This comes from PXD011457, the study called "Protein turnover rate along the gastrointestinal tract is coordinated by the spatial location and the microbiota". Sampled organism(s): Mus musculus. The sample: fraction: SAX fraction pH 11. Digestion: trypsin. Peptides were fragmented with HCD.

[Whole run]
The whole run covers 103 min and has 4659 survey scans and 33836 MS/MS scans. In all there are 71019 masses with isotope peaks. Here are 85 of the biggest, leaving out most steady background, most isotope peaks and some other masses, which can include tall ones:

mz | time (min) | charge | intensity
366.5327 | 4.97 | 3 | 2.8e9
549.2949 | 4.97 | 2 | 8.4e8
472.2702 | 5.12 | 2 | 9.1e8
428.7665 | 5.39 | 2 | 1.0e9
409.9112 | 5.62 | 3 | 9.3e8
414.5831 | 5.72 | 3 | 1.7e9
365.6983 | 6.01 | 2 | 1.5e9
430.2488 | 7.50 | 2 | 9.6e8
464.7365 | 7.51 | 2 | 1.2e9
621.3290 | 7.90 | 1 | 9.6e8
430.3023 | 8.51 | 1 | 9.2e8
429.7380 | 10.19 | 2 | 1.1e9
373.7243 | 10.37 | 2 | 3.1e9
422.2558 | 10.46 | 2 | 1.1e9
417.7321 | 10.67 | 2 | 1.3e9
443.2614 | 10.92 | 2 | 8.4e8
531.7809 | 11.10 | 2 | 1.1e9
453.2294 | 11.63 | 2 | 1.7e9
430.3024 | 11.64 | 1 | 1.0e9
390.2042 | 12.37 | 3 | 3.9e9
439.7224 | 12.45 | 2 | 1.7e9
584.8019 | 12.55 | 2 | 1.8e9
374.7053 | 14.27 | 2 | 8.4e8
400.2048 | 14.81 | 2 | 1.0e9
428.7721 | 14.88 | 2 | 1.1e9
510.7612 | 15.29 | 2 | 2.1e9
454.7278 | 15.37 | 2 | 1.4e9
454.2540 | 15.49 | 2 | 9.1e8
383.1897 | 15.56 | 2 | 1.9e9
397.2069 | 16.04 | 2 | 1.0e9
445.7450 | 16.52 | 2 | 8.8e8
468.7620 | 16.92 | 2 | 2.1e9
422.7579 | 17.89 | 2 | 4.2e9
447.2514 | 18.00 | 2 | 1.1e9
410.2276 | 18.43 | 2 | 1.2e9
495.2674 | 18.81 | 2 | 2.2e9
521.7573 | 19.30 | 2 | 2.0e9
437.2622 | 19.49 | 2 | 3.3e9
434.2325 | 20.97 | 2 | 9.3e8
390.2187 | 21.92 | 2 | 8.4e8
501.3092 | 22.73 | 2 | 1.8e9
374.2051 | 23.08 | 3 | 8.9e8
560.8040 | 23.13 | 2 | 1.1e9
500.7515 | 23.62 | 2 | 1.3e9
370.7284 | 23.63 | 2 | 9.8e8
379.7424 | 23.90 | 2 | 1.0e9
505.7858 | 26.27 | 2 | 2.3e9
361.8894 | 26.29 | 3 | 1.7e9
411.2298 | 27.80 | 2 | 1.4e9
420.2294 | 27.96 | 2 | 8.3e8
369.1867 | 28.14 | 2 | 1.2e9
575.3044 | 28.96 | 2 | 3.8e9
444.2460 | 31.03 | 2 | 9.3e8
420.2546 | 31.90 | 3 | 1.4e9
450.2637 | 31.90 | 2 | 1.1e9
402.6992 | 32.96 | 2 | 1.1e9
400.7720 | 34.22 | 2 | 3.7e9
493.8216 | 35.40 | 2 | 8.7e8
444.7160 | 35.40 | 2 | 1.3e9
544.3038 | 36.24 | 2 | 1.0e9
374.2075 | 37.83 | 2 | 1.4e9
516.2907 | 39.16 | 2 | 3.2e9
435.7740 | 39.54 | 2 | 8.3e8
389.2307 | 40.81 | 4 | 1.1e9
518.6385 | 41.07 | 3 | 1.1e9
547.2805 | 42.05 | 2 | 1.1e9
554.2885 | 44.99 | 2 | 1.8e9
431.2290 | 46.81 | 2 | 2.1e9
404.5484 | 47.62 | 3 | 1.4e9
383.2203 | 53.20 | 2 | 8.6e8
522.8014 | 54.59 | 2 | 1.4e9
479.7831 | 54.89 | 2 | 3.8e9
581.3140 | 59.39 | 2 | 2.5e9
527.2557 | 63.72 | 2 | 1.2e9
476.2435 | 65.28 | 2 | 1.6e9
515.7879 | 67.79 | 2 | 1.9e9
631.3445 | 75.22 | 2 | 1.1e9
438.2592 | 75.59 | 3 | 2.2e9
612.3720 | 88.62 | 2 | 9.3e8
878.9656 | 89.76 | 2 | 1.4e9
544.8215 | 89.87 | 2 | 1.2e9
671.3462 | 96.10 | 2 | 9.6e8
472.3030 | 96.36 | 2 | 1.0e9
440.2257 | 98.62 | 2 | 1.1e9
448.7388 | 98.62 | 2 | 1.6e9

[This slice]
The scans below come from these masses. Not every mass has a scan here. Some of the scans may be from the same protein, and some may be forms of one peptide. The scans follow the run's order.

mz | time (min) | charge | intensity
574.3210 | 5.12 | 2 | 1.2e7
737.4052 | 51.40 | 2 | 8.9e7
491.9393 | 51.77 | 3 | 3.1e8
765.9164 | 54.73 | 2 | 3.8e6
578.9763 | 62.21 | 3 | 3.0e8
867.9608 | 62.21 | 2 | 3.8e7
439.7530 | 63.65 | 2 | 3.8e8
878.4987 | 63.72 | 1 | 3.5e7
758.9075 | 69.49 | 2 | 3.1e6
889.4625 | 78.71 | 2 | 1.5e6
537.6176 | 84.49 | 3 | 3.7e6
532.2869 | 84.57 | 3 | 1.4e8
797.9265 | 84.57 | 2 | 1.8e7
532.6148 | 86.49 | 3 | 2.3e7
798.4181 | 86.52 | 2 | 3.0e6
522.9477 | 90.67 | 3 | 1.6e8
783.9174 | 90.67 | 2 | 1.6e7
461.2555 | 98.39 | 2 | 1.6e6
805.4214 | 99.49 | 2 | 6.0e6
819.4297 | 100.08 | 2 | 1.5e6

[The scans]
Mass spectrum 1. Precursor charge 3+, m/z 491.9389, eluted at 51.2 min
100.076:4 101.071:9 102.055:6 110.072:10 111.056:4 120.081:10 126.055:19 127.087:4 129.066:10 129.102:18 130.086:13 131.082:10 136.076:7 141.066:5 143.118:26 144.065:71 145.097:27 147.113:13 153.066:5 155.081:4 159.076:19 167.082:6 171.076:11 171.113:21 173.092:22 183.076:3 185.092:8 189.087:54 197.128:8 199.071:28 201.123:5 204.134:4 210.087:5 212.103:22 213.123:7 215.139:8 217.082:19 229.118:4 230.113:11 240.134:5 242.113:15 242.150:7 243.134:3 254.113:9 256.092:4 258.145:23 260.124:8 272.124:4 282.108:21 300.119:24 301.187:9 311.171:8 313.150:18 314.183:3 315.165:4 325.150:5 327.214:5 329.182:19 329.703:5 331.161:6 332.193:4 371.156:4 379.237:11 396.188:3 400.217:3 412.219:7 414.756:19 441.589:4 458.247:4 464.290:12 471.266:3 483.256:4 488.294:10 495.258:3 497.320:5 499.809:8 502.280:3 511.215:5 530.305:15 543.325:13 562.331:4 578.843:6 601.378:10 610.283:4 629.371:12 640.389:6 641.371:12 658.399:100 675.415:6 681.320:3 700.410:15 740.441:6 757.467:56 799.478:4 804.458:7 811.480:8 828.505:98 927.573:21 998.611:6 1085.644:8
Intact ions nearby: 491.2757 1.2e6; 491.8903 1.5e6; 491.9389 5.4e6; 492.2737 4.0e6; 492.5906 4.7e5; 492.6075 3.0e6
Ion assignments: 147.11 is y1 +K | 204.13 is y2 +G | 332.19 is y3 +Q | 488.29 is y4 +R | 601.38 is y5 +L | 658.40 is y6 +G | 329.70 is y6++ | 757.47 is y7 +V | 379.24 is y7++ | 828.51 is y8 +A | 414.76 is y8++ | 927.57 is y9 +V | 464.29 is y9++ | 998.61 is y10 +A | 499.81 is y10++ | 1085.64 is y11 +S | 543.33 is y11++ | 578.84 is y12++ +A | 629.37 is y13++ +T | 217.08 is b2 +DT | 129.10 is y1-H2O | 130.09 is y1-NH3 | 314.18 is y3-H2O | 315.17 is y3-NH3 | 471.27 is y4-NH3 | 641.37 is y6-NH3 | 740.44 is y7-NH3 | 811.48 is y8-NH3 | 199.07 is b2-H2O | 300.12 is b3-H2O | 371.16 is b4-H2O | 189.09 is a2 | 131.08 is int. AS-CO | 141.07 is int. AS-H2O | 143.12 is int. AV-CO | 145.10 is int. TA-CO | 155.08 is int. TA-H2O | 159.08 is int. AS | 171.11 is int. AV | 173.09 is int. TA | 212.10 is int. ASA-H2O | 230.11 is int. ASA | 240.13 is int. SAV-H2O | 242.11 is int. TAS-H2O | 242.15 is int. AVA | 258.15 is int. SAV | 260.12 is int. TAS | 327.21 is int. GLR | 329.18 is int. ASAV | 331.16 is int. TASA | 101.07 is imm(Q)
Best candidate: DTTASAVAVGLRQGK [near certain]

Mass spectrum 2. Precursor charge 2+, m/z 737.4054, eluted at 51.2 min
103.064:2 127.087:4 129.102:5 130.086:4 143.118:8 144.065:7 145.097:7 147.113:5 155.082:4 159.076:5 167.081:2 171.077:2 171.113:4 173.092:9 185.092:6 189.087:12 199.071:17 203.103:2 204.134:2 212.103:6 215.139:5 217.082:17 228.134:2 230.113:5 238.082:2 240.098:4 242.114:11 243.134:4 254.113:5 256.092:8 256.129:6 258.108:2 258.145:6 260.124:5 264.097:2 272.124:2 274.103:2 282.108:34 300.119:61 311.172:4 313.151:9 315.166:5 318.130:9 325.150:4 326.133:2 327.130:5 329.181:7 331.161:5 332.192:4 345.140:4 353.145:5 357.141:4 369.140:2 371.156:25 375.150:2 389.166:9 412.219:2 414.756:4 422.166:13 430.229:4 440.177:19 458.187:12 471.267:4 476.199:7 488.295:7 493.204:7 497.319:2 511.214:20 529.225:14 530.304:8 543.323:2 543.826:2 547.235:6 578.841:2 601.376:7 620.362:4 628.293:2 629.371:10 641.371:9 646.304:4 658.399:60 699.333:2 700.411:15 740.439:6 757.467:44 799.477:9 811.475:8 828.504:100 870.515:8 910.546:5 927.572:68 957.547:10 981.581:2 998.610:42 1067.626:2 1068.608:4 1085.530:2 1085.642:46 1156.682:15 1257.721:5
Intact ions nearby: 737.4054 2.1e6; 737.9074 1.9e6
The same neutral mass as scan 1, in a different charge state and at about the same time. Recurring here: that scan's y8, y8++, y9, y10, y11, y11++, y12++ and y13++.
Ion assignments: 147.11 is y1 +K | 204.13 is y2 +G | 332.19 is y3 +Q | 488.30 is y4 +R | 601.38 is y5 +L | 658.40 is y6 +G | 757.47 is y7 +V | 828.50 is y8 +A | 414.76 is y8++ | 927.57 is y9 +V | 998.61 is y10 +A | 1085.64 is y11 +S | 543.32 is y11++ | 1156.68 is y12 +A | 578.84 is y12++ | 1257.72 is y13 +T | 629.37 is y13++ | 217.08 is b2 +DT | 318.13 is b3 +T | 389.17 is b4 +A | 476.20 is b5 +S | 547.24 is b6 +A | 646.30 is b7 +V | 129.10 is y1-H2O | 130.09 is y1-NH3 | 315.17 is y3-NH3 | 471.27 is y4-NH3 | 641.37 is y6-NH3 | 740.44 is y7-NH3 | 811.48 is y8-NH3 | 910.55 is y9-NH3 | 981.58 is y10-NH3 | 1067.63 is y11-H2O | 1068.61 is y11-NH3 | 620.36 is y13-H2O++ | 199.07 is b2-H2O | 300.12 is b3-H2O | 371.16 is b4-H2O | 458.19 is b5-H2O | 529.23 is b6-H2O | 628.29 is b7-H2O | 699.33 is b8-H2O | 189.09 is a2 | 143.12 is int. AV-CO | 145.10 is int. TA-CO | 155.08 is int. TA-H2O | 159.08 is int. AS | 171.11 is int. AV | 173.09 is int. TA | 185.09 is int. TT-H2O | 203.10 is int. TT | 212.10 is int. ASA-H2O | 228.13 is int. AVG | 230.11 is int. ASA | 242.11 is int. TAS-H2O | 258.15 is int. SAV | 260.12 is int. TAS | 329.18 is int. ASAV | 331.16 is int. TASA | 543.83 is y11++ 13C
Best candidate: DTTASAVAVGLRQGK [near certain]

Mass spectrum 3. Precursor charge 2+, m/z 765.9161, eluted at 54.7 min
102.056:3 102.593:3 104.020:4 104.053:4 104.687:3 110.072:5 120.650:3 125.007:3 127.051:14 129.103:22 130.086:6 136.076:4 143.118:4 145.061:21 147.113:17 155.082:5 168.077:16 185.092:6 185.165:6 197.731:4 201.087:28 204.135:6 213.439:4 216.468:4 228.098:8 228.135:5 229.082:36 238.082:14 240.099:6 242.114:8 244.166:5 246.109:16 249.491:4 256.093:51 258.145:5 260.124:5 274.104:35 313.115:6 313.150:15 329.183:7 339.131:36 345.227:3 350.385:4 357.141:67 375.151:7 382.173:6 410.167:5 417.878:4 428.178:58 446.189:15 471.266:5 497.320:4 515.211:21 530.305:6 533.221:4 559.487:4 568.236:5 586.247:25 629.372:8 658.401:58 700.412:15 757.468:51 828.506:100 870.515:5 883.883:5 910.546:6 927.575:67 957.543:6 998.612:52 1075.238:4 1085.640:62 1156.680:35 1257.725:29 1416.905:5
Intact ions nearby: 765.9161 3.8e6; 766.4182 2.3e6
Compared with scan 2, the neutral mass is about 57.02 Da heavier. Recurring here: scan 2's y7, y8, y9, y10, y11, y12, y13 and y13++. Shifted by that mass: scan 2's b2 to 274.10, b3 to 375.15, b4 to 446.19, b5 to 533.22.
Ion assignments: 147.11 is y1 +K | 204.14 is y2 +G | 658.40 is y6 | 757.47 is y7 +V | 828.51 is y8 +A | 927.58 is y9 +V | 998.61 is y10 +A | 1085.64 is y11 +S | 1156.68 is y12 +A | 1257.73 is y13 +T | 629.37 is y13++ | 274.10 is b2 +[Carbamidomethyl]-DT | 375.15 is b3 +T | 446.19 is b4 +A | 533.22 is b5 +S | 129.10 is y1-H2O | 130.09 is y1-NH3 | 471.27 is y4-NH3 | 910.55 is y9-NH3 | 256.09 is b2-H2O | 357.14 is b3-H2O | 428.18 is b4-H2O | 515.21 is b5-H2O | 586.25 is b6-H2O | 145.06 is a1 | 246.11 is a2 | 228.14 is int. AVG | 242.11 is int. TAS-H2O | 258.15 is int. SAV | 260.12 is int. TAS | 329.18 is int. ASAV
Best candidate: [Carbamidomethyl]-DTTASAVAVGLRQGK [likely]

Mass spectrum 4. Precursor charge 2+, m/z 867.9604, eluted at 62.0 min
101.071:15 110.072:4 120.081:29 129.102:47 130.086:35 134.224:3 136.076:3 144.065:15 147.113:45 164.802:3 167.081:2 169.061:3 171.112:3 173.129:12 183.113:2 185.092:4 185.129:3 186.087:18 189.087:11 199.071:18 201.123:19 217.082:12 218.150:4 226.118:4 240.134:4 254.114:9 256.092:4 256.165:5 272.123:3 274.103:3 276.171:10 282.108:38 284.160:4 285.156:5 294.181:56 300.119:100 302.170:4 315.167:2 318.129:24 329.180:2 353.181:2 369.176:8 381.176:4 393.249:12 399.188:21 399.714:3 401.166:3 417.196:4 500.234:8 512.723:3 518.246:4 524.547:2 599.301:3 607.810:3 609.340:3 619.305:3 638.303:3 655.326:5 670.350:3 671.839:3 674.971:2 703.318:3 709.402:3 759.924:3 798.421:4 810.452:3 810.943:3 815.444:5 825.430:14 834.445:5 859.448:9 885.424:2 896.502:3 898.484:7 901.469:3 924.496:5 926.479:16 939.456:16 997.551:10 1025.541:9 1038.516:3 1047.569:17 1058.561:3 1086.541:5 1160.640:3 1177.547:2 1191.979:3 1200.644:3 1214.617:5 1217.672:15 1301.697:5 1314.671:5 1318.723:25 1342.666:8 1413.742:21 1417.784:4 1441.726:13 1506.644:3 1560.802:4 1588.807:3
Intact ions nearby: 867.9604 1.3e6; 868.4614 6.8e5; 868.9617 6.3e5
Ion assignments: 147.11 is y1 +K | 294.18 is y2 +F | 393.25 is y3 +V | 834.45 is y7 | 1047.57 is y9 +GR | 1160.64 is y10 +L | 1217.67 is y11 +G | 609.34 is y11++ | 1318.72 is y12 +T | 1417.78 is y13 +V | 709.40 is y13++ | 759.92 is y14++ +T | 810.45 is y15++ +T | 217.08 is b2 +DT | 318.13 is b3 +T | 417.20 is b4 +V | 518.25 is b5 +T | 901.47 is b9 | 1086.54 is b11 +GQ | 1214.62 is b12 +Q | 607.81 is b12++ | 1342.67 is b13 +Q | 671.84 is b13++ | 1441.73 is b14 +V | 1588.81 is b15 +F | 129.10 is y1-H2O | 130.09 is y1-NH3 | 276.17 is y2-H2O | 1200.64 is y11-NH3 | 1301.70 is y12-NH3 | 199.07 is b2-H2O | 300.12 is b3-H2O | 399.19 is b4-H2O | 500.23 is b5-H2O | 599.30 is b12-NH3++ | 189.09 is a2 | 1058.56 is a11 | 1314.67 is a13 | 1413.74 is a14 | 1560.80 is a15 | 859.45 is prec-NH3++ | 171.11 is int. GL | 173.13 is int. TV-CO | 183.11 is int. TV-H2O | 186.09 is int. GQ | 201.12 is int. TV | 284.16 is int. TTV-H2O | 302.17 is int. TTV | 329.18 is int. TGLG | 101.07 is imm(Q) | 120.08 is imm(F)
Best candidate: DTTVTGLGRGQQQVFK [near certain]

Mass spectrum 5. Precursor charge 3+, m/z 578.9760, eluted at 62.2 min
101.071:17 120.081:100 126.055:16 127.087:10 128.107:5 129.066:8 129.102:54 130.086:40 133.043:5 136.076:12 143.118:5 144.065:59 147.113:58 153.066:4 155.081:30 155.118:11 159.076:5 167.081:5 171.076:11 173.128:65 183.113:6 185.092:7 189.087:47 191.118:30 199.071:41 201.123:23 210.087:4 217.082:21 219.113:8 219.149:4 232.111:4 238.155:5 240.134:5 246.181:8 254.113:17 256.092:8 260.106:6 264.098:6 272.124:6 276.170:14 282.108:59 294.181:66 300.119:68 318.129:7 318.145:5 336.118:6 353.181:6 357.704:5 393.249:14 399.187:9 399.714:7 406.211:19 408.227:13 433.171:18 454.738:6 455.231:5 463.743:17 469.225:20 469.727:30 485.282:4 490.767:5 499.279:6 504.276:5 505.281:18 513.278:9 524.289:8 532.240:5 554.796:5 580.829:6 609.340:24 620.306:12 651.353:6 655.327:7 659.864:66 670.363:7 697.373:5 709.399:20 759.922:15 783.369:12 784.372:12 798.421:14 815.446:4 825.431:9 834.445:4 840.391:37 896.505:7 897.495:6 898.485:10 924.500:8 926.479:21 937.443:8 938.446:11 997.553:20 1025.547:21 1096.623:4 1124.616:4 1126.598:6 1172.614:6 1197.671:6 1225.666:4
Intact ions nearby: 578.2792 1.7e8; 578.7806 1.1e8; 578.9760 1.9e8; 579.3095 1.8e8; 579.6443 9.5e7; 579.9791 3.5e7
The same neutral mass as scan 4, in a different charge state and at about the same time. Recurring here: scan 4's b3, y1, y2, y3, y7, y11++, y13++ and y14++.
Ion assignments: 147.11 is y1 +K | 294.18 is y2 +F | 393.25 is y3 +V | 834.45 is y7 | 524.29 is y9++ +GR | 580.83 is y10++ +L | 609.34 is y11++ +G | 659.86 is y12++ +T | 709.40 is y13++ +V | 759.92 is y14++ +T | 217.08 is b2 +DT | 318.13 is b3 +T | 129.10 is y1-H2O | 130.09 is y1-NH3 | 276.17 is y2-H2O | 504.28 is y4-NH3 | 651.35 is y12-NH3++ | 199.07 is b2-H2O | 300.12 is b3-H2O | 399.19 is b4-H2O | 189.09 is a2 | 101.07 is imm(Q) | 120.08 is imm(F)
Best candidate: DTTVTGLGRGQQQVFK [near certain]
Probably co-isolated: FAPGYDVC[Carbamidomethyl]VK (2+), giving 219.11 is b2 | 246.18 is y2 | 406.21 is y3 | 505.28 is y4 | 620.31 is y5 | 783.37 is y6 | 840.39 is y7 | 937.44 is y8

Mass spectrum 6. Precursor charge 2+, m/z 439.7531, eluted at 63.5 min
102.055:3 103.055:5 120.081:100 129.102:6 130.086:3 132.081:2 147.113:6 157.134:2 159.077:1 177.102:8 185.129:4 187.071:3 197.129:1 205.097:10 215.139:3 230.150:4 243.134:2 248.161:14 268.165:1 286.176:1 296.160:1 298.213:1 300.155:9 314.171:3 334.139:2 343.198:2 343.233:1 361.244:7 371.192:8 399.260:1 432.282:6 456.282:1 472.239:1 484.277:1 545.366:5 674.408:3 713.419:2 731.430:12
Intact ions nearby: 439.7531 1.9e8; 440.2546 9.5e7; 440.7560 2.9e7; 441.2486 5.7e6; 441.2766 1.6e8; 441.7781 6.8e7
Ion assignments: 147.11 is y1 +K | 248.16 is y2 +T | 361.24 is y3 +L | 432.28 is y4 +A | 545.37 is y5 +L | 674.41 is y6 +E | 731.43 is y7 +G | 205.10 is b2 +FG | 334.14 is b3 +E | 129.10 is y1-H2O | 130.09 is y1-NH3 | 230.15 is y2-H2O | 343.23 is y3-H2O | 713.42 is y7-H2O | 177.10 is a2 | 157.13 is int. LA-CO | 159.08 is int. GE-CO | 185.13 is int. LA | 187.07 is int. GE | 197.13 is int. LT-H2O | 215.14 is int. LT | 243.13 is int. EL | 268.17 is int. ALT-H2O | 286.18 is int. ALT | 296.16 is int. ELA-H2O | 298.21 is int. LAL | 300.16 is int. GEL | 314.17 is int. ELA | 371.19 is int. GELA | 399.26 is int. LALT | 102.06 is imm(E) | 120.08 is imm(F)
Best candidate: FGELALTK [near certain]

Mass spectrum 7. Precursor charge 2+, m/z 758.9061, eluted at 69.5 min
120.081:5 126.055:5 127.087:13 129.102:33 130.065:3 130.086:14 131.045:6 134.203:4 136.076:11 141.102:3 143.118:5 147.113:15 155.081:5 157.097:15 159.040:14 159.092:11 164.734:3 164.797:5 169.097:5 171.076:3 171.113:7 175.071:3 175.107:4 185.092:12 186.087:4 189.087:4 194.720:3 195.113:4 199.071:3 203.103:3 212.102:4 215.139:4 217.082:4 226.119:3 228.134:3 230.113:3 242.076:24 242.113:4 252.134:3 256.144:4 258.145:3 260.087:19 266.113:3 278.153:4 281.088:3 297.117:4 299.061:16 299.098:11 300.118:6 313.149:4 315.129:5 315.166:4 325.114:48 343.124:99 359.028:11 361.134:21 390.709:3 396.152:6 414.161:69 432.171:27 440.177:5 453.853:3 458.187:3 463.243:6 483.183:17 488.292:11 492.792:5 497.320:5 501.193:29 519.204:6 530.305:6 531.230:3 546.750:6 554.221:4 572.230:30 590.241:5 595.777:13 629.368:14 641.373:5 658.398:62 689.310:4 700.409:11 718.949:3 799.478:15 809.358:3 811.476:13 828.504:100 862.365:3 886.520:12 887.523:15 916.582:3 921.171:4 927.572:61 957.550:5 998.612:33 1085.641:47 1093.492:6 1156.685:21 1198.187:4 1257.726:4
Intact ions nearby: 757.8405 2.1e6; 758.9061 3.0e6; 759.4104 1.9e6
Against scan 2, the neutral mass is about 43.00 Da heavier. Shared peaks include scan 2's y6, y8, y9, y10, y11, y12, y13 and y13++. Shifted by that mass: that scan's b2 to 260.09, b3 to 361.13, b4 to 432.17, b5 to 519.20, b6 to 590.24.
Ion assignments: 147.11 is y1 +K | 488.29 is y4 +RQG | 658.40 is y6 +GL | 828.50 is y8 +AV | 927.57 is y9 +V | 998.61 is y10 +A | 1085.64 is y11 +S | 1156.69 is y12 +A | 1257.73 is y13 +T | 629.37 is y13++ | 159.04 is b1 +[Carbamyl]-D | 260.09 is b2 +T | 361.13 is b3 +T | 432.17 is b4 +A | 519.20 is b5 +S | 590.24 is b6 +A | 689.31 is b7 +V | 129.10 is y1-H2O | 130.09 is y1-NH3 | 315.17 is y3-NH3 | 641.37 is y6-NH3 | 811.48 is y8-NH3 | 242.08 is b2-H2O | 343.12 is b3-H2O | 414.16 is b4-H2O | 501.19 is b5-H2O | 572.23 is b6-H2O | 131.05 is a1 | 143.12 is int. AV-CO | 157.10 is int. VG | 171.11 is int. AV | 175.11 is int. TT-CO | 185.09 is int. TT-H2O | 186.09 is int. QG | 203.10 is int. TT | 212.10 is int. ASA-H2O | 228.13 is int. AVG | 230.11 is int. ASA | 258.15 is int. SAV
Best candidate: [Carbamyl]-DTTASAVAVGLRQGK [very likely]

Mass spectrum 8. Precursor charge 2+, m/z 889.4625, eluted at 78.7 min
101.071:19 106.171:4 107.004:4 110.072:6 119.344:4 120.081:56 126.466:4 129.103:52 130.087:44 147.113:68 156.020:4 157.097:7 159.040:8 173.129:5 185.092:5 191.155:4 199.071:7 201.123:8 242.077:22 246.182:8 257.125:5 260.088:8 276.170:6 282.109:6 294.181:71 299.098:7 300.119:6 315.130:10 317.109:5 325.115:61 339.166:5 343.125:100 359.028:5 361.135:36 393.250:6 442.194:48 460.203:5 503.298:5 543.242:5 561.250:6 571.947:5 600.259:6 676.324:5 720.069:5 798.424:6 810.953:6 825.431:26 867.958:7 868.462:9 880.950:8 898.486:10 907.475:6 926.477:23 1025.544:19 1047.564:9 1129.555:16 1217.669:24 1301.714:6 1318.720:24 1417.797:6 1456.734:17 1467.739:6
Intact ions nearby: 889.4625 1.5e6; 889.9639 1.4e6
Relative to scan 4, this peptide measures about 43.00 Da heavier. Shared peaks include that scan's y1, y2, y3, y9, y11, y12 and y13. Shifted by that mass: scan 4's b2 to 260.09, b3 to 361.14, b4 to 460.20, b5 to 561.25, b11 to 1129.56.
Ion assignments: 147.11 is y1 +K | 294.18 is y2 +F | 393.25 is y3 +V | 1047.56 is y9 | 1217.67 is y11 +GL | 1318.72 is y12 +T | 1417.80 is y13 +V | 159.04 is b1 +[Carbamyl]-D | 260.09 is b2 +T | 361.14 is b3 +T | 460.20 is b4 +V | 561.25 is b5 +T | 1129.56 is b11 | 129.10 is y1-H2O | 130.09 is y1-NH3 | 276.17 is y2-H2O | 503.30 is y4-H2O | 242.08 is b2-H2O | 343.13 is b3-H2O | 442.19 is b4-H2O | 543.24 is b5-H2O | 600.26 is b6-H2O | 926.48 is b9-H2O | 880.95 is prec-NH3++ | 173.13 is int. TV-CO | 201.12 is int. TV | 257.13 is int. QQ | 101.07 is imm(Q) | 120.08 is imm(F)
Best candidate: [Carbamyl]-DTTVTGLGRGQQQVFK [very likely]

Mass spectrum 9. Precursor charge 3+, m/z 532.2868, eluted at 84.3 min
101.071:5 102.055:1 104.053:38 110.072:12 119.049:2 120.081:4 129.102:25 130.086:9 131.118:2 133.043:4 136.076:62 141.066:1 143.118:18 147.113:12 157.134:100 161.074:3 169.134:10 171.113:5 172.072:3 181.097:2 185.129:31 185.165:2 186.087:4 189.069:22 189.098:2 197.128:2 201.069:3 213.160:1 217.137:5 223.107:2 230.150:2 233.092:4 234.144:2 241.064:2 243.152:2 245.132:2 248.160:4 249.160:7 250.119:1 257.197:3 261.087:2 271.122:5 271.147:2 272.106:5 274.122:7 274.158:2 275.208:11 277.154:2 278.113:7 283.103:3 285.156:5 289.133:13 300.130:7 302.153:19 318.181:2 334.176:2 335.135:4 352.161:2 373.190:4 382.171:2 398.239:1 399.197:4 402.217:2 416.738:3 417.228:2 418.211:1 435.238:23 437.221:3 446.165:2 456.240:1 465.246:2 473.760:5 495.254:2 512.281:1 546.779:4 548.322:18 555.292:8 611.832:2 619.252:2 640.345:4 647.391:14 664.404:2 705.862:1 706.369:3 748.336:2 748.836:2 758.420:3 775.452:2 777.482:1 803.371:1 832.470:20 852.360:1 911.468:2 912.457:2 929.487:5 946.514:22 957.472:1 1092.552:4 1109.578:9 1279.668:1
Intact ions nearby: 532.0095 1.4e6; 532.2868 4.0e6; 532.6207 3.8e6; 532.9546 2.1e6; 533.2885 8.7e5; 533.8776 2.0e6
Ion assignments: 147.11 is y1 +K | 275.21 is y2 +K | 435.24 is y3 +C[Carbamidomethyl] | 548.32 is y4 +L | 647.39 is y5 +V | 775.45 is y6 +Q | 832.47 is y7 +G | 416.74 is y7++ | 946.51 is y8 +N | 473.76 is y8++ | 1109.58 is y9 +Y | 555.29 is y9++ | 611.83 is y10++ +L | 640.35 is y11++ +G | 705.86 is y12++ +M | 185.13 is b2 +AL | 373.19 is b4 +MG | 129.10 is y1-H2O | 130.09 is y1-NH3 | 257.20 is y2-H2O | 417.23 is y3-H2O | 418.21 is y3-NH3 | 758.42 is y6-NH3 | 929.49 is y8-NH3 | 465.25 is y8-NH3++ | 1092.55 is y9-NH3 | 546.78 is y9-NH3++ | 803.37 is b8-NH3 | 157.13 is a2 | 143.12 is int. GL-CO | 161.07 is int. MG-CO | 171.11 is int. GL | 172.07 is int. NG | 185.17 is int. VL-CO | 186.09 is int. GQ | 189.07 is int. MG | 213.16 is int. VL | 217.14 is int. LM-CO | 245.13 is int. LM | 249.16 is int. LY-CO | 250.12 is int. YN-CO | 274.12 is int. LC[Carbamidomethyl] | 277.15 is int. LY | 278.11 is int. YN | 285.16 is int. GQV | 289.13 is int. C[Carbamidomethyl]K | 300.13 is int. NGQ | 302.15 is int. LMG | 334.18 is int. GLY | 335.14 is int. YNG | 398.24 is int. GQVL | 399.20 is int. NGQV | 402.22 is int. LC[Carbamidomethyl]K | 101.07 is imm(Q) | 104.05 is imm(M) | 133.04 is imm(C(cam)) | 136.08 is imm(Y)
Best candidate: ALMGLYNGQVLC[Carbamidomethyl]KK [near certain]

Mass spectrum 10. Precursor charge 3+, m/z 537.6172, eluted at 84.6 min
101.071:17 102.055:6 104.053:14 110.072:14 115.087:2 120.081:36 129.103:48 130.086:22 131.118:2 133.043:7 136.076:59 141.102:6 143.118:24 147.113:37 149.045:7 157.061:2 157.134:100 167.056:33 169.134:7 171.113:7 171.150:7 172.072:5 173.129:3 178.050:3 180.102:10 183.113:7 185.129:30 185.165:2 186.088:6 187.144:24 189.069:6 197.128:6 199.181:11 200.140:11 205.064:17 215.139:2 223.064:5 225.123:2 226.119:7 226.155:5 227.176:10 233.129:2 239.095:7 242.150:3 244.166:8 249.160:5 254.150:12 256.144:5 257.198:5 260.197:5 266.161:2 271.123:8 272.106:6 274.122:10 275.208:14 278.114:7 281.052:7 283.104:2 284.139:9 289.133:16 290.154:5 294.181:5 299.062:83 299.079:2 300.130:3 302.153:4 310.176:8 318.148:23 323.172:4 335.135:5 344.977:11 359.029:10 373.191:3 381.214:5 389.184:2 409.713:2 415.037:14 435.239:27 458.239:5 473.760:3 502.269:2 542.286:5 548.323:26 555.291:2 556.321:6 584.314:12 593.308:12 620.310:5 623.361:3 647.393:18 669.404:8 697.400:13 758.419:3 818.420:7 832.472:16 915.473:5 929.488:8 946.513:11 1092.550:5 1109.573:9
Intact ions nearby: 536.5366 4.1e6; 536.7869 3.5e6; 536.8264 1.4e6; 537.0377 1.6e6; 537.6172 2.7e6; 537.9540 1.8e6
Relative to scan 9, this peptide measures about 15.99 Da heavier. The peaks in common include scan 9's y3, y4, y5, y7, y8, y8++, y9 and y9++. Moved by the same mass: scan 9's b4 to 389.18.
Ion assignments: 147.11 is y1 +K | 275.21 is y2 +K | 435.24 is y3 +C[Carbamidomethyl] | 548.32 is y4 +L | 647.39 is y5 +V | 832.47 is y7 +GQ | 946.51 is y8 +N | 473.76 is y8++ | 1109.57 is y9 +Y | 555.29 is y9++ | 185.13 is b2 +AL | 389.18 is b4 +M[Oxidation]G | 502.27 is b5 +L | 129.10 is y1-H2O | 130.09 is y1-NH3 | 257.20 is y2-H2O | 758.42 is y6-NH3 | 929.49 is y8-NH3 | 1092.55 is y9-NH3 | 157.13 is a2 | 300.13 is int. NGQ | 318.15 is int. LM[Oxidation]G | 335.14 is int. YNG | 373.19 is int. VLC[Carbamidomethyl] | 101.07 is imm(Q) | 104.05 is imm(M) | 133.04 is imm(C(cam)) | 136.08 is imm(Y)
Best candidate: ALM[Oxidation]GLYNGQVLC[Carbamidomethyl]KK [near certain]

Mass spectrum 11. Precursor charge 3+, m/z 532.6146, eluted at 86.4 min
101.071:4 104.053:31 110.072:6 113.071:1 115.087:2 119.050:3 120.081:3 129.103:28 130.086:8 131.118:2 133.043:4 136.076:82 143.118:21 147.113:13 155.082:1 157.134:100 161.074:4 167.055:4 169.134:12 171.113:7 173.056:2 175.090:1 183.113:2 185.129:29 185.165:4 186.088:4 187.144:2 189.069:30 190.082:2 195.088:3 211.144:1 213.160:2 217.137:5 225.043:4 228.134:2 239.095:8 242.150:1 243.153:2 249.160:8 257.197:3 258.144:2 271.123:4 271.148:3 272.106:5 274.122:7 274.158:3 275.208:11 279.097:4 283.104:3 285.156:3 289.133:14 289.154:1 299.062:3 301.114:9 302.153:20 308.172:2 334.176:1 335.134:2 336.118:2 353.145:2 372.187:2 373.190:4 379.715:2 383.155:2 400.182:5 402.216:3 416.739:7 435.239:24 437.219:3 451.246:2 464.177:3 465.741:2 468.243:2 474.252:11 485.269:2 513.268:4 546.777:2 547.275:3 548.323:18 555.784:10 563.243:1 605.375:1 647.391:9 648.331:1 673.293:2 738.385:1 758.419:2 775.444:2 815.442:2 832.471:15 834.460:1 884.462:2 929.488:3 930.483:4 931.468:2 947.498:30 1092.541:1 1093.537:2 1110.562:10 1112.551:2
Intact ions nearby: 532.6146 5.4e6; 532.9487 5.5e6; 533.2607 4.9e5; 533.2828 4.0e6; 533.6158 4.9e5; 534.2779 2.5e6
Against scan 9, this peptide measures about 0.98 Da heavier. The peaks in common include scan 9's y1, y2, y3, y4, y5, y6, y7 and y7++. Shifted by that mass, divided by the ion's charge: that scan's y8 to 947.50, y8++ to 474.25, y9 to 1110.56, y9++ to 555.78.
Ion assignments: 147.11 is y1 +K | 275.21 is y2 +K | 435.24 is y3 +C[Carbamidomethyl] | 548.32 is y4 +L | 647.39 is y5 +V | 775.44 is y6 +Q | 832.47 is y7 +G | 416.74 is y7++ | 947.50 is y8 +N[Deamidated] | 474.25 is y8++ | 1110.56 is y9 +Y | 555.78 is y9++ | 185.13 is b2 +AL | 373.19 is b4 +MG | 129.10 is y1-H2O | 130.09 is y1-NH3 | 257.20 is y2-H2O | 758.42 is y6-NH3 | 379.72 is y6-NH3++ | 815.44 is y7-NH3 | 465.74 is y8-NH3++ | 1093.54 is y9-NH3 | 547.28 is y9-NH3++ | 157.13 is a2 | 143.12 is int. GL-CO | 161.07 is int. MG-CO | 171.11 is int. GL | 173.06 is int. N[Deamidated]G | 185.17 is int. VL-CO | 186.09 is int. GQ | 189.07 is int. MG | 213.16 is int. VL | 228.13 is int. QV | 274.12 is int. LC[Carbamidomethyl] | 279.10 is int. YN[Deamidated] | 285.16 is int. GQV | 289.13 is int. C[Carbamidomethyl]K | 301.11 is int. N[Deamidated]GQ | 302.15 is int. LMG | 334.18 is int. GLY | 336.12 is int. YN[Deamidated]G | 400.18 is int. N[Deamidated]GQV | 402.22 is int. LC[Carbamidomethyl]K | 464.18 is int. YN[Deamidated]GQ | 101.07 is imm(Q) | 104.05 is imm(M) | 133.04 is imm(C(cam)) | 136.08 is imm(Y)
Best candidate: ALMGLYN[Deamidated]GQVLC[Carbamidomethyl]KK [near certain]

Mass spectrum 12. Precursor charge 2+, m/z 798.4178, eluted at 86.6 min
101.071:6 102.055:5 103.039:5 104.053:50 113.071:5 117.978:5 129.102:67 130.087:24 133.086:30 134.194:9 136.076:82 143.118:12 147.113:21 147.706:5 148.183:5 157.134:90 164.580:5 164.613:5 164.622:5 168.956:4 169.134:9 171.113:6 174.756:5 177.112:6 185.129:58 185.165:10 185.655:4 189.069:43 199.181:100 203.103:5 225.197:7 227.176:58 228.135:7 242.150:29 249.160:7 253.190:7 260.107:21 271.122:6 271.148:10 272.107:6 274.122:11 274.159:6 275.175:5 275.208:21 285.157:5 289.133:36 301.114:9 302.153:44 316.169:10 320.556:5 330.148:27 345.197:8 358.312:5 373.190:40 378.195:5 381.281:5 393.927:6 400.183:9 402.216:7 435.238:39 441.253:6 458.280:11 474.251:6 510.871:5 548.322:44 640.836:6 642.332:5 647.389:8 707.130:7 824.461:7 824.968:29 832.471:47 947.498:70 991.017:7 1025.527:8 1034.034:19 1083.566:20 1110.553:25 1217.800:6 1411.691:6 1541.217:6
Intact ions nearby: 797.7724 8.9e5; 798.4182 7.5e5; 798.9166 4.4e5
Same neutral mass as scan 11, at another charge and at about the same time. Shared peaks include scan 11's y2, y3, y4, y5, y7, y8, y8++ and y9.
Ion assignments: 147.11 is y1 +K | 275.21 is y2 +K | 435.24 is y3 +C[Carbamidomethyl] | 548.32 is y4 +L | 647.39 is y5 +V | 832.47 is y7 +GQ | 947.50 is y8 +N[Deamidated] | 474.25 is y8++ | 1110.55 is y9 +Y | 640.84 is y11++ +GL | 185.13 is b2 +AL | 316.17 is b3 +M | 373.19 is b4 +G | 129.10 is y1-H2O | 130.09 is y1-NH3 | 157.13 is a2 | 345.20 is a4 | 143.12 is int. GL-CO | 171.11 is int. GL | 189.07 is int. MG | 228.14 is int. QV | 274.12 is int. LC[Carbamidomethyl] | 285.16 is int. GQV | 289.13 is int. C[Carbamidomethyl]K | 301.11 is int. N[Deamidated]GQ | 302.15 is int. LMG | 400.18 is int. N[Deamidated]GQV | 402.22 is int. LC[Carbamidomethyl]K | 101.07 is imm(Q) | 104.05 is imm(M) | 136.08 is imm(Y)
Best candidate: ALMGLYN[Deamidated]GQVLC[Carbamidomethyl]KK [near certain]

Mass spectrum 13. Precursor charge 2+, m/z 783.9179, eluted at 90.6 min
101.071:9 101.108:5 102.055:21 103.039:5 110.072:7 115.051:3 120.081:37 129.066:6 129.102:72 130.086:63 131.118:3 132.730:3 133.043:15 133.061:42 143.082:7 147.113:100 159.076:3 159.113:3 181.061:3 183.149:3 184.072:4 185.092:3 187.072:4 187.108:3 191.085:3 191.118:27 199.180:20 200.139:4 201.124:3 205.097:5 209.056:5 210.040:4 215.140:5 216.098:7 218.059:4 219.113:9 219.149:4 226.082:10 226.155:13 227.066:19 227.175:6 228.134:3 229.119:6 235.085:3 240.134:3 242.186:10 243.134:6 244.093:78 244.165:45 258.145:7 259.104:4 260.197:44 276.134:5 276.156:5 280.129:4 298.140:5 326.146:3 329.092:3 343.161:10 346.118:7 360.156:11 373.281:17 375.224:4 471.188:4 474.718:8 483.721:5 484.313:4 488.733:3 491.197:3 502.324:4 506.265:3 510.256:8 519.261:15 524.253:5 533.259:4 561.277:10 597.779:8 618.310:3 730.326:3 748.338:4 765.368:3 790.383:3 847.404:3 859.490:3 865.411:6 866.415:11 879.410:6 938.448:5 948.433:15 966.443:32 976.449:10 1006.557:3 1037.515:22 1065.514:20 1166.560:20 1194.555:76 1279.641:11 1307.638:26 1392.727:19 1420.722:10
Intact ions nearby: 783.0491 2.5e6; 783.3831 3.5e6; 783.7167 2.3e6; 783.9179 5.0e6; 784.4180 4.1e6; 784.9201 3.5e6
Ion assignments: 147.11 is y1 +K | 260.20 is y2 +L | 373.28 is y3 +L | 502.32 is y4 +E | 859.49 is y9 | 1006.56 is y10 +F | 219.11 is b2 +AF | 276.13 is b3 +G | 561.28 is b5 +ER | 765.37 is b7 +FG | 879.41 is b9 +GG | 966.44 is b10 +S | 483.72 is b10++ | 1065.51 is b11 +V | 533.26 is b11++ | 1194.56 is b12 +E | 597.78 is b12++ | 1307.64 is b13 +L | 1420.72 is b14 +L | 129.10 is y1-H2O | 130.09 is y1-NH3 | 242.19 is y2-H2O | 484.31 is y4-H2O | 748.34 is b7-NH3 | 948.43 is b10-H2O | 474.72 is b10-H2O++ | 524.25 is b11-H2O++ | 191.12 is a2 | 938.45 is a10 | 1037.52 is a11 | 1166.56 is a12 | 1279.64 is a13 | 1392.73 is a14 | 115.05 is int. GG | 159.08 is int. GE-CO | 159.11 is int. SV-CO | 187.07 is int. GE | 187.11 is int. SV | 199.18 is int. LL-CO | 201.12 is int. VE-CO | 205.10 is int. FG | 215.14 is int. EL-CO | 227.18 is int. LL | 229.12 is int. VE | 243.13 is int. EL | 259.10 is int. GGGS | 101.11 is imm(K) | 102.06 is imm(E) | 120.08 is imm(F)
Best candidate: AFGERFGGGSVELLK [near certain]

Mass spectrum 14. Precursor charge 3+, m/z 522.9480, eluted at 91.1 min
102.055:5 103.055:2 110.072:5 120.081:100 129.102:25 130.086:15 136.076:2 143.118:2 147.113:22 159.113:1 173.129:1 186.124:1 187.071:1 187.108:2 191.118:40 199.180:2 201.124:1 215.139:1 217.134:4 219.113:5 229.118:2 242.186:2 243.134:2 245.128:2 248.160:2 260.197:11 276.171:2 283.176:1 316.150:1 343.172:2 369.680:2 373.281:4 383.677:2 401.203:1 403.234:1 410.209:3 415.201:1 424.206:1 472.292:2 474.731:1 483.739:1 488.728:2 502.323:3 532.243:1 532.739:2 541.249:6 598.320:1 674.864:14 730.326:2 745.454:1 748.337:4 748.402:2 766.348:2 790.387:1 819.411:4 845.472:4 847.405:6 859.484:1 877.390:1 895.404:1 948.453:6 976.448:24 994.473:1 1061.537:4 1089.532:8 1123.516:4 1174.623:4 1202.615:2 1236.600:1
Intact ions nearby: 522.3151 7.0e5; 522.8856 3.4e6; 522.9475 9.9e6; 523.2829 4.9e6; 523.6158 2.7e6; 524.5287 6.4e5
Same neutral mass as scan 13, at another charge and at about the same time. Recurring here: that scan's b2, y1, y2, y3, y4 and y9.
Ion assignments: 147.11 is y1 +K | 260.20 is y2 +L | 373.28 is y3 +L | 502.32 is y4 +E | 859.48 is y9 | 674.86 is y13++ | 748.40 is y14++ +F | 219.11 is b2 +AF | 129.10 is y1-H2O | 130.09 is y1-NH3 | 242.19 is y2-H2O | 748.34 is b7-NH3 | 191.12 is a2 | 159.11 is int. SV-CO | 187.07 is int. GE | 187.11 is int. SV | 201.12 is int. VE-CO | 215.14 is int. EL-CO | 229.12 is int. VE | 243.13 is int. EL | 316.15 is int. SVE | 343.17 is int. GER | 102.06 is imm(E) | 120.08 is imm(F)
Best candidate: AFGERFGGGSVELLK [near certain]

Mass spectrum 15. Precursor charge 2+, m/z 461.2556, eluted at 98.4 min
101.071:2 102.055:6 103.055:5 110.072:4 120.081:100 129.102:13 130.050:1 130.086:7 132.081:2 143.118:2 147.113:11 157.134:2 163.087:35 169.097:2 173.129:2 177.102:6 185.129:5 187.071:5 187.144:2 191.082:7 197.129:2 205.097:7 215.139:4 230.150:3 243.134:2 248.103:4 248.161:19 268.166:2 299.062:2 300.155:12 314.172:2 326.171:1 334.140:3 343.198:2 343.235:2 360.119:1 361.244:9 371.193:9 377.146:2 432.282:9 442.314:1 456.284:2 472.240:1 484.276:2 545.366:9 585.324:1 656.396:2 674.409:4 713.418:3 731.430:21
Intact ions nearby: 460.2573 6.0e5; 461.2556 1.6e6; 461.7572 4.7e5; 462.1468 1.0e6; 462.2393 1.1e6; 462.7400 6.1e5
Relative to scan 6, the neutral mass is about 43.00 Da heavier. Shared peaks include that scan's y1, y2, y3, y4, y5, y6 and y7. Shifted by that mass: that scan's b2 to 248.10, b3 to 377.15.
Ion assignments: 147.11 is y1 +K | 248.16 is y2 +T | 361.24 is y3 +L | 432.28 is y4 +A | 545.37 is y5 +L | 674.41 is y6 +E | 731.43 is y7 +G | 191.08 is b1 +[Carbamyl]-F | 248.10 is b2 +G | 377.15 is b3 +E | 129.10 is y1-H2O | 130.09 is y1-NH3 | 230.15 is y2-H2O | 343.24 is y3-H2O | 656.40 is y6-H2O | 713.42 is y7-H2O | 163.09 is a1 | 157.13 is int. LA-CO | 185.13 is int. LA | 187.07 is int. GE | 187.14 is int. LT-CO | 197.13 is int. LT-H2O | 215.14 is int. LT | 243.13 is int. EL | 300.16 is int. GEL | 314.17 is int. ELA | 371.19 is int. GELA | 102.06 is imm(E) | 120.08 is imm(F)
Best candidate: [Carbamyl]-FGELALTK [very likely]

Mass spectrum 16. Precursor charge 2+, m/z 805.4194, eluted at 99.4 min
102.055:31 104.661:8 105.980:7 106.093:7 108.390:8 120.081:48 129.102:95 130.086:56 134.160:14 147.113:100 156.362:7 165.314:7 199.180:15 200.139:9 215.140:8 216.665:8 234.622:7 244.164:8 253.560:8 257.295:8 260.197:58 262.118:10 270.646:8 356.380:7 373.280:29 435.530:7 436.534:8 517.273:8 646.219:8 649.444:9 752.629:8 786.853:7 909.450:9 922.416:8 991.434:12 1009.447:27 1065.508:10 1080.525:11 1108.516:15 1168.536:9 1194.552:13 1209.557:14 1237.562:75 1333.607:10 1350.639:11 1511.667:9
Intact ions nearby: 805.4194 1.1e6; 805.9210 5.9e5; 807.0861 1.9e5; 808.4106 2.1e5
Against scan 14, this peptide measures about 43.00 Da heavier. Recurring here: scan 14's y1, y2 and y3. Moved by the same mass: scan 14's b2 to 262.12.
Ion assignments: 147.11 is y1 +K | 260.20 is y2 +L | 373.28 is y3 +L | 262.12 is b2 +[Carbamyl]-AF | 922.42 is b9 | 1009.45 is b10 +S | 1108.52 is b11 +V | 1237.56 is b12 +E | 1350.64 is b13 +L | 129.10 is y1-H2O | 130.09 is y1-NH3 | 991.43 is b10-H2O | 1333.61 is b13-NH3 | 1080.53 is a11 | 1209.56 is a12 | 102.06 is imm(E) | 120.08 is imm(F)
Best candidate: [Carbamyl]-AFGERFGGGSVELLK [very likely]

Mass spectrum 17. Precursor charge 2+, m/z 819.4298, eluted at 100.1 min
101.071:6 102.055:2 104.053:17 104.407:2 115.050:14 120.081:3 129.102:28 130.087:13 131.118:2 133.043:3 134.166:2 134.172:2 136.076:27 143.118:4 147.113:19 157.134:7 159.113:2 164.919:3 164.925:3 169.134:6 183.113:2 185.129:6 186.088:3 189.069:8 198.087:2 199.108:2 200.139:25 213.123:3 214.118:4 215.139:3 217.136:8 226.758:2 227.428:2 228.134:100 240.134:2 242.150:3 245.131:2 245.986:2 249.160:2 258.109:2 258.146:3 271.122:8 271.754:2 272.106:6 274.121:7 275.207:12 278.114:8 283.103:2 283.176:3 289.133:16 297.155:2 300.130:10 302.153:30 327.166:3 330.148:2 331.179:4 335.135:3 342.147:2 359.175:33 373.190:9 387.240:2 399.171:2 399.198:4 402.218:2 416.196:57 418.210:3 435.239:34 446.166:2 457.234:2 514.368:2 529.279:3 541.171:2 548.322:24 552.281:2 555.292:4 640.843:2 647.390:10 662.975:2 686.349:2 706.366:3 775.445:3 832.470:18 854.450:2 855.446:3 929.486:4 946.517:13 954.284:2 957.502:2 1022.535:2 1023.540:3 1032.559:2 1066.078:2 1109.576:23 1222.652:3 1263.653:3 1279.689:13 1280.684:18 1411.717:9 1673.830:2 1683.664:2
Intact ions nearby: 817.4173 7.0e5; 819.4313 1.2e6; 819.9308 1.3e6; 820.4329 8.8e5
Relative to scan 9, this peptide measures about 43.01 Da heavier. Shared peaks include that scan's y3, y4, y5, y6, y7, y8, y9 and y9++. Shifted by that mass: scan 9's b2 to 228.13, b4 to 416.20.
Ion assignments: 147.11 is y1 +K | 275.21 is y2 +K | 435.24 is y3 +C[Carbamidomethyl] | 548.32 is y4 +L | 647.39 is y5 +V | 775.45 is y6 +Q | 832.47 is y7 +G | 946.52 is y8 +N | 1109.58 is y9 +Y | 555.29 is y9++ | 1222.65 is y10 +L | 1279.69 is y11 +G | 115.05 is b1 +[Carbamyl]-A | 228.13 is b2 +L | 359.18 is b3 +M | 416.20 is b4 +G | 529.28 is b5 +L | 129.10 is y1-H2O | 130.09 is y1-NH3 | 418.21 is y3-NH3 | 929.49 is y8-NH3 | 200.14 is a2 | 331.18 is a3 | 186.09 is int. GQ | 189.07 is int. MG | 217.14 is int. LM-CO | 245.13 is int. LM | 274.12 is int. LC[Carbamidomethyl] | 278.11 is int. YN | 289.13 is int. C[Carbamidomethyl]K | 300.13 is int. NGQ | 302.15 is int. LMG | 335.14 is int. YNG | 373.19 is int. VLC[Carbamidomethyl] | 399.20 is int. NGQV | 402.22 is int. LC[Carbamidomethyl]K | 101.07 is imm(Q) | 104.05 is imm(M) | 133.04 is imm(C(cam)) | 136.08 is imm(Y) | 1280.68 is y11 13C
Best candidate: [Carbamyl]-ALMGLYNGQVLC[Carbamidomethyl]KK [very likely]

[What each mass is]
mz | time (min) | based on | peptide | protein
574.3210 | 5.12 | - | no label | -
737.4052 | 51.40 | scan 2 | DTTASAVAVGLRQGK | Hadha
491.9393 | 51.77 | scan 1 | DTTASAVAVGLRQGK | Hadha
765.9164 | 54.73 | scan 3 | [Carbamidomethyl]-DTTASAVAVGLRQGK (uncertain) | Hadha, if the peptide is right
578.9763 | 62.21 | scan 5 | DTTVTGLGRGQQQVFK | Hadha
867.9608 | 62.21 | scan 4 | DTTVTGLGRGQQQVFK | Hadha
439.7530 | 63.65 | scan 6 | FGELALTK | Hadha
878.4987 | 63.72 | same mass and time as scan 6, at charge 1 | FGELALTK | Hadha
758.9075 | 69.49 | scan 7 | [Carbamyl]-DTTASAVAVGLRQGK | Hadha
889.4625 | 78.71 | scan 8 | [Carbamyl]-DTTVTGLGRGQQQVFK | Hadha
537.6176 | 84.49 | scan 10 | ALM[Oxidation]GLYNGQVLC[Carbamidomethyl]KK | Hadha
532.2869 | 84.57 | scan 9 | ALMGLYNGQVLC[Carbamidomethyl]KK | Hadha
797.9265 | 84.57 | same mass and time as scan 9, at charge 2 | ALMGLYNGQVLC[Carbamidomethyl]KK | Hadha
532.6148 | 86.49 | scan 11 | ALMGLYN[Deamidated]GQVLC[Carbamidomethyl]KK | Hadha
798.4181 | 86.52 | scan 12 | ALMGLYN[Deamidated]GQVLC[Carbamidomethyl]KK | Hadha
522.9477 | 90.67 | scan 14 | AFGERFGGGSVELLK | Hadha
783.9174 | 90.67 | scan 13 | AFGERFGGGSVELLK | Hadha
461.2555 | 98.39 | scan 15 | [Carbamyl]-FGELALTK | Hadha
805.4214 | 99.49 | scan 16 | [Carbamyl]-AFGERFGGGSVELLK | Hadha
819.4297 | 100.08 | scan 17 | [Carbamyl]-ALMGLYNGQVLC[Carbamidomethyl]KK | Hadha

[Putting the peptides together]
- Scans 1, 2, 4, 5, 6, 7, 8, 9, 10, 11, 12, 13, 14, 15, 16 and 17: 5 peptides of Trifunctional enzyme subunit alpha, mitochondrial (Hadha, Q8BMS1). These scans cover residues 327-334, 338-351, 391-406, 520-534 and 606-620 of its 763 residues. Scan 3 may belong here too.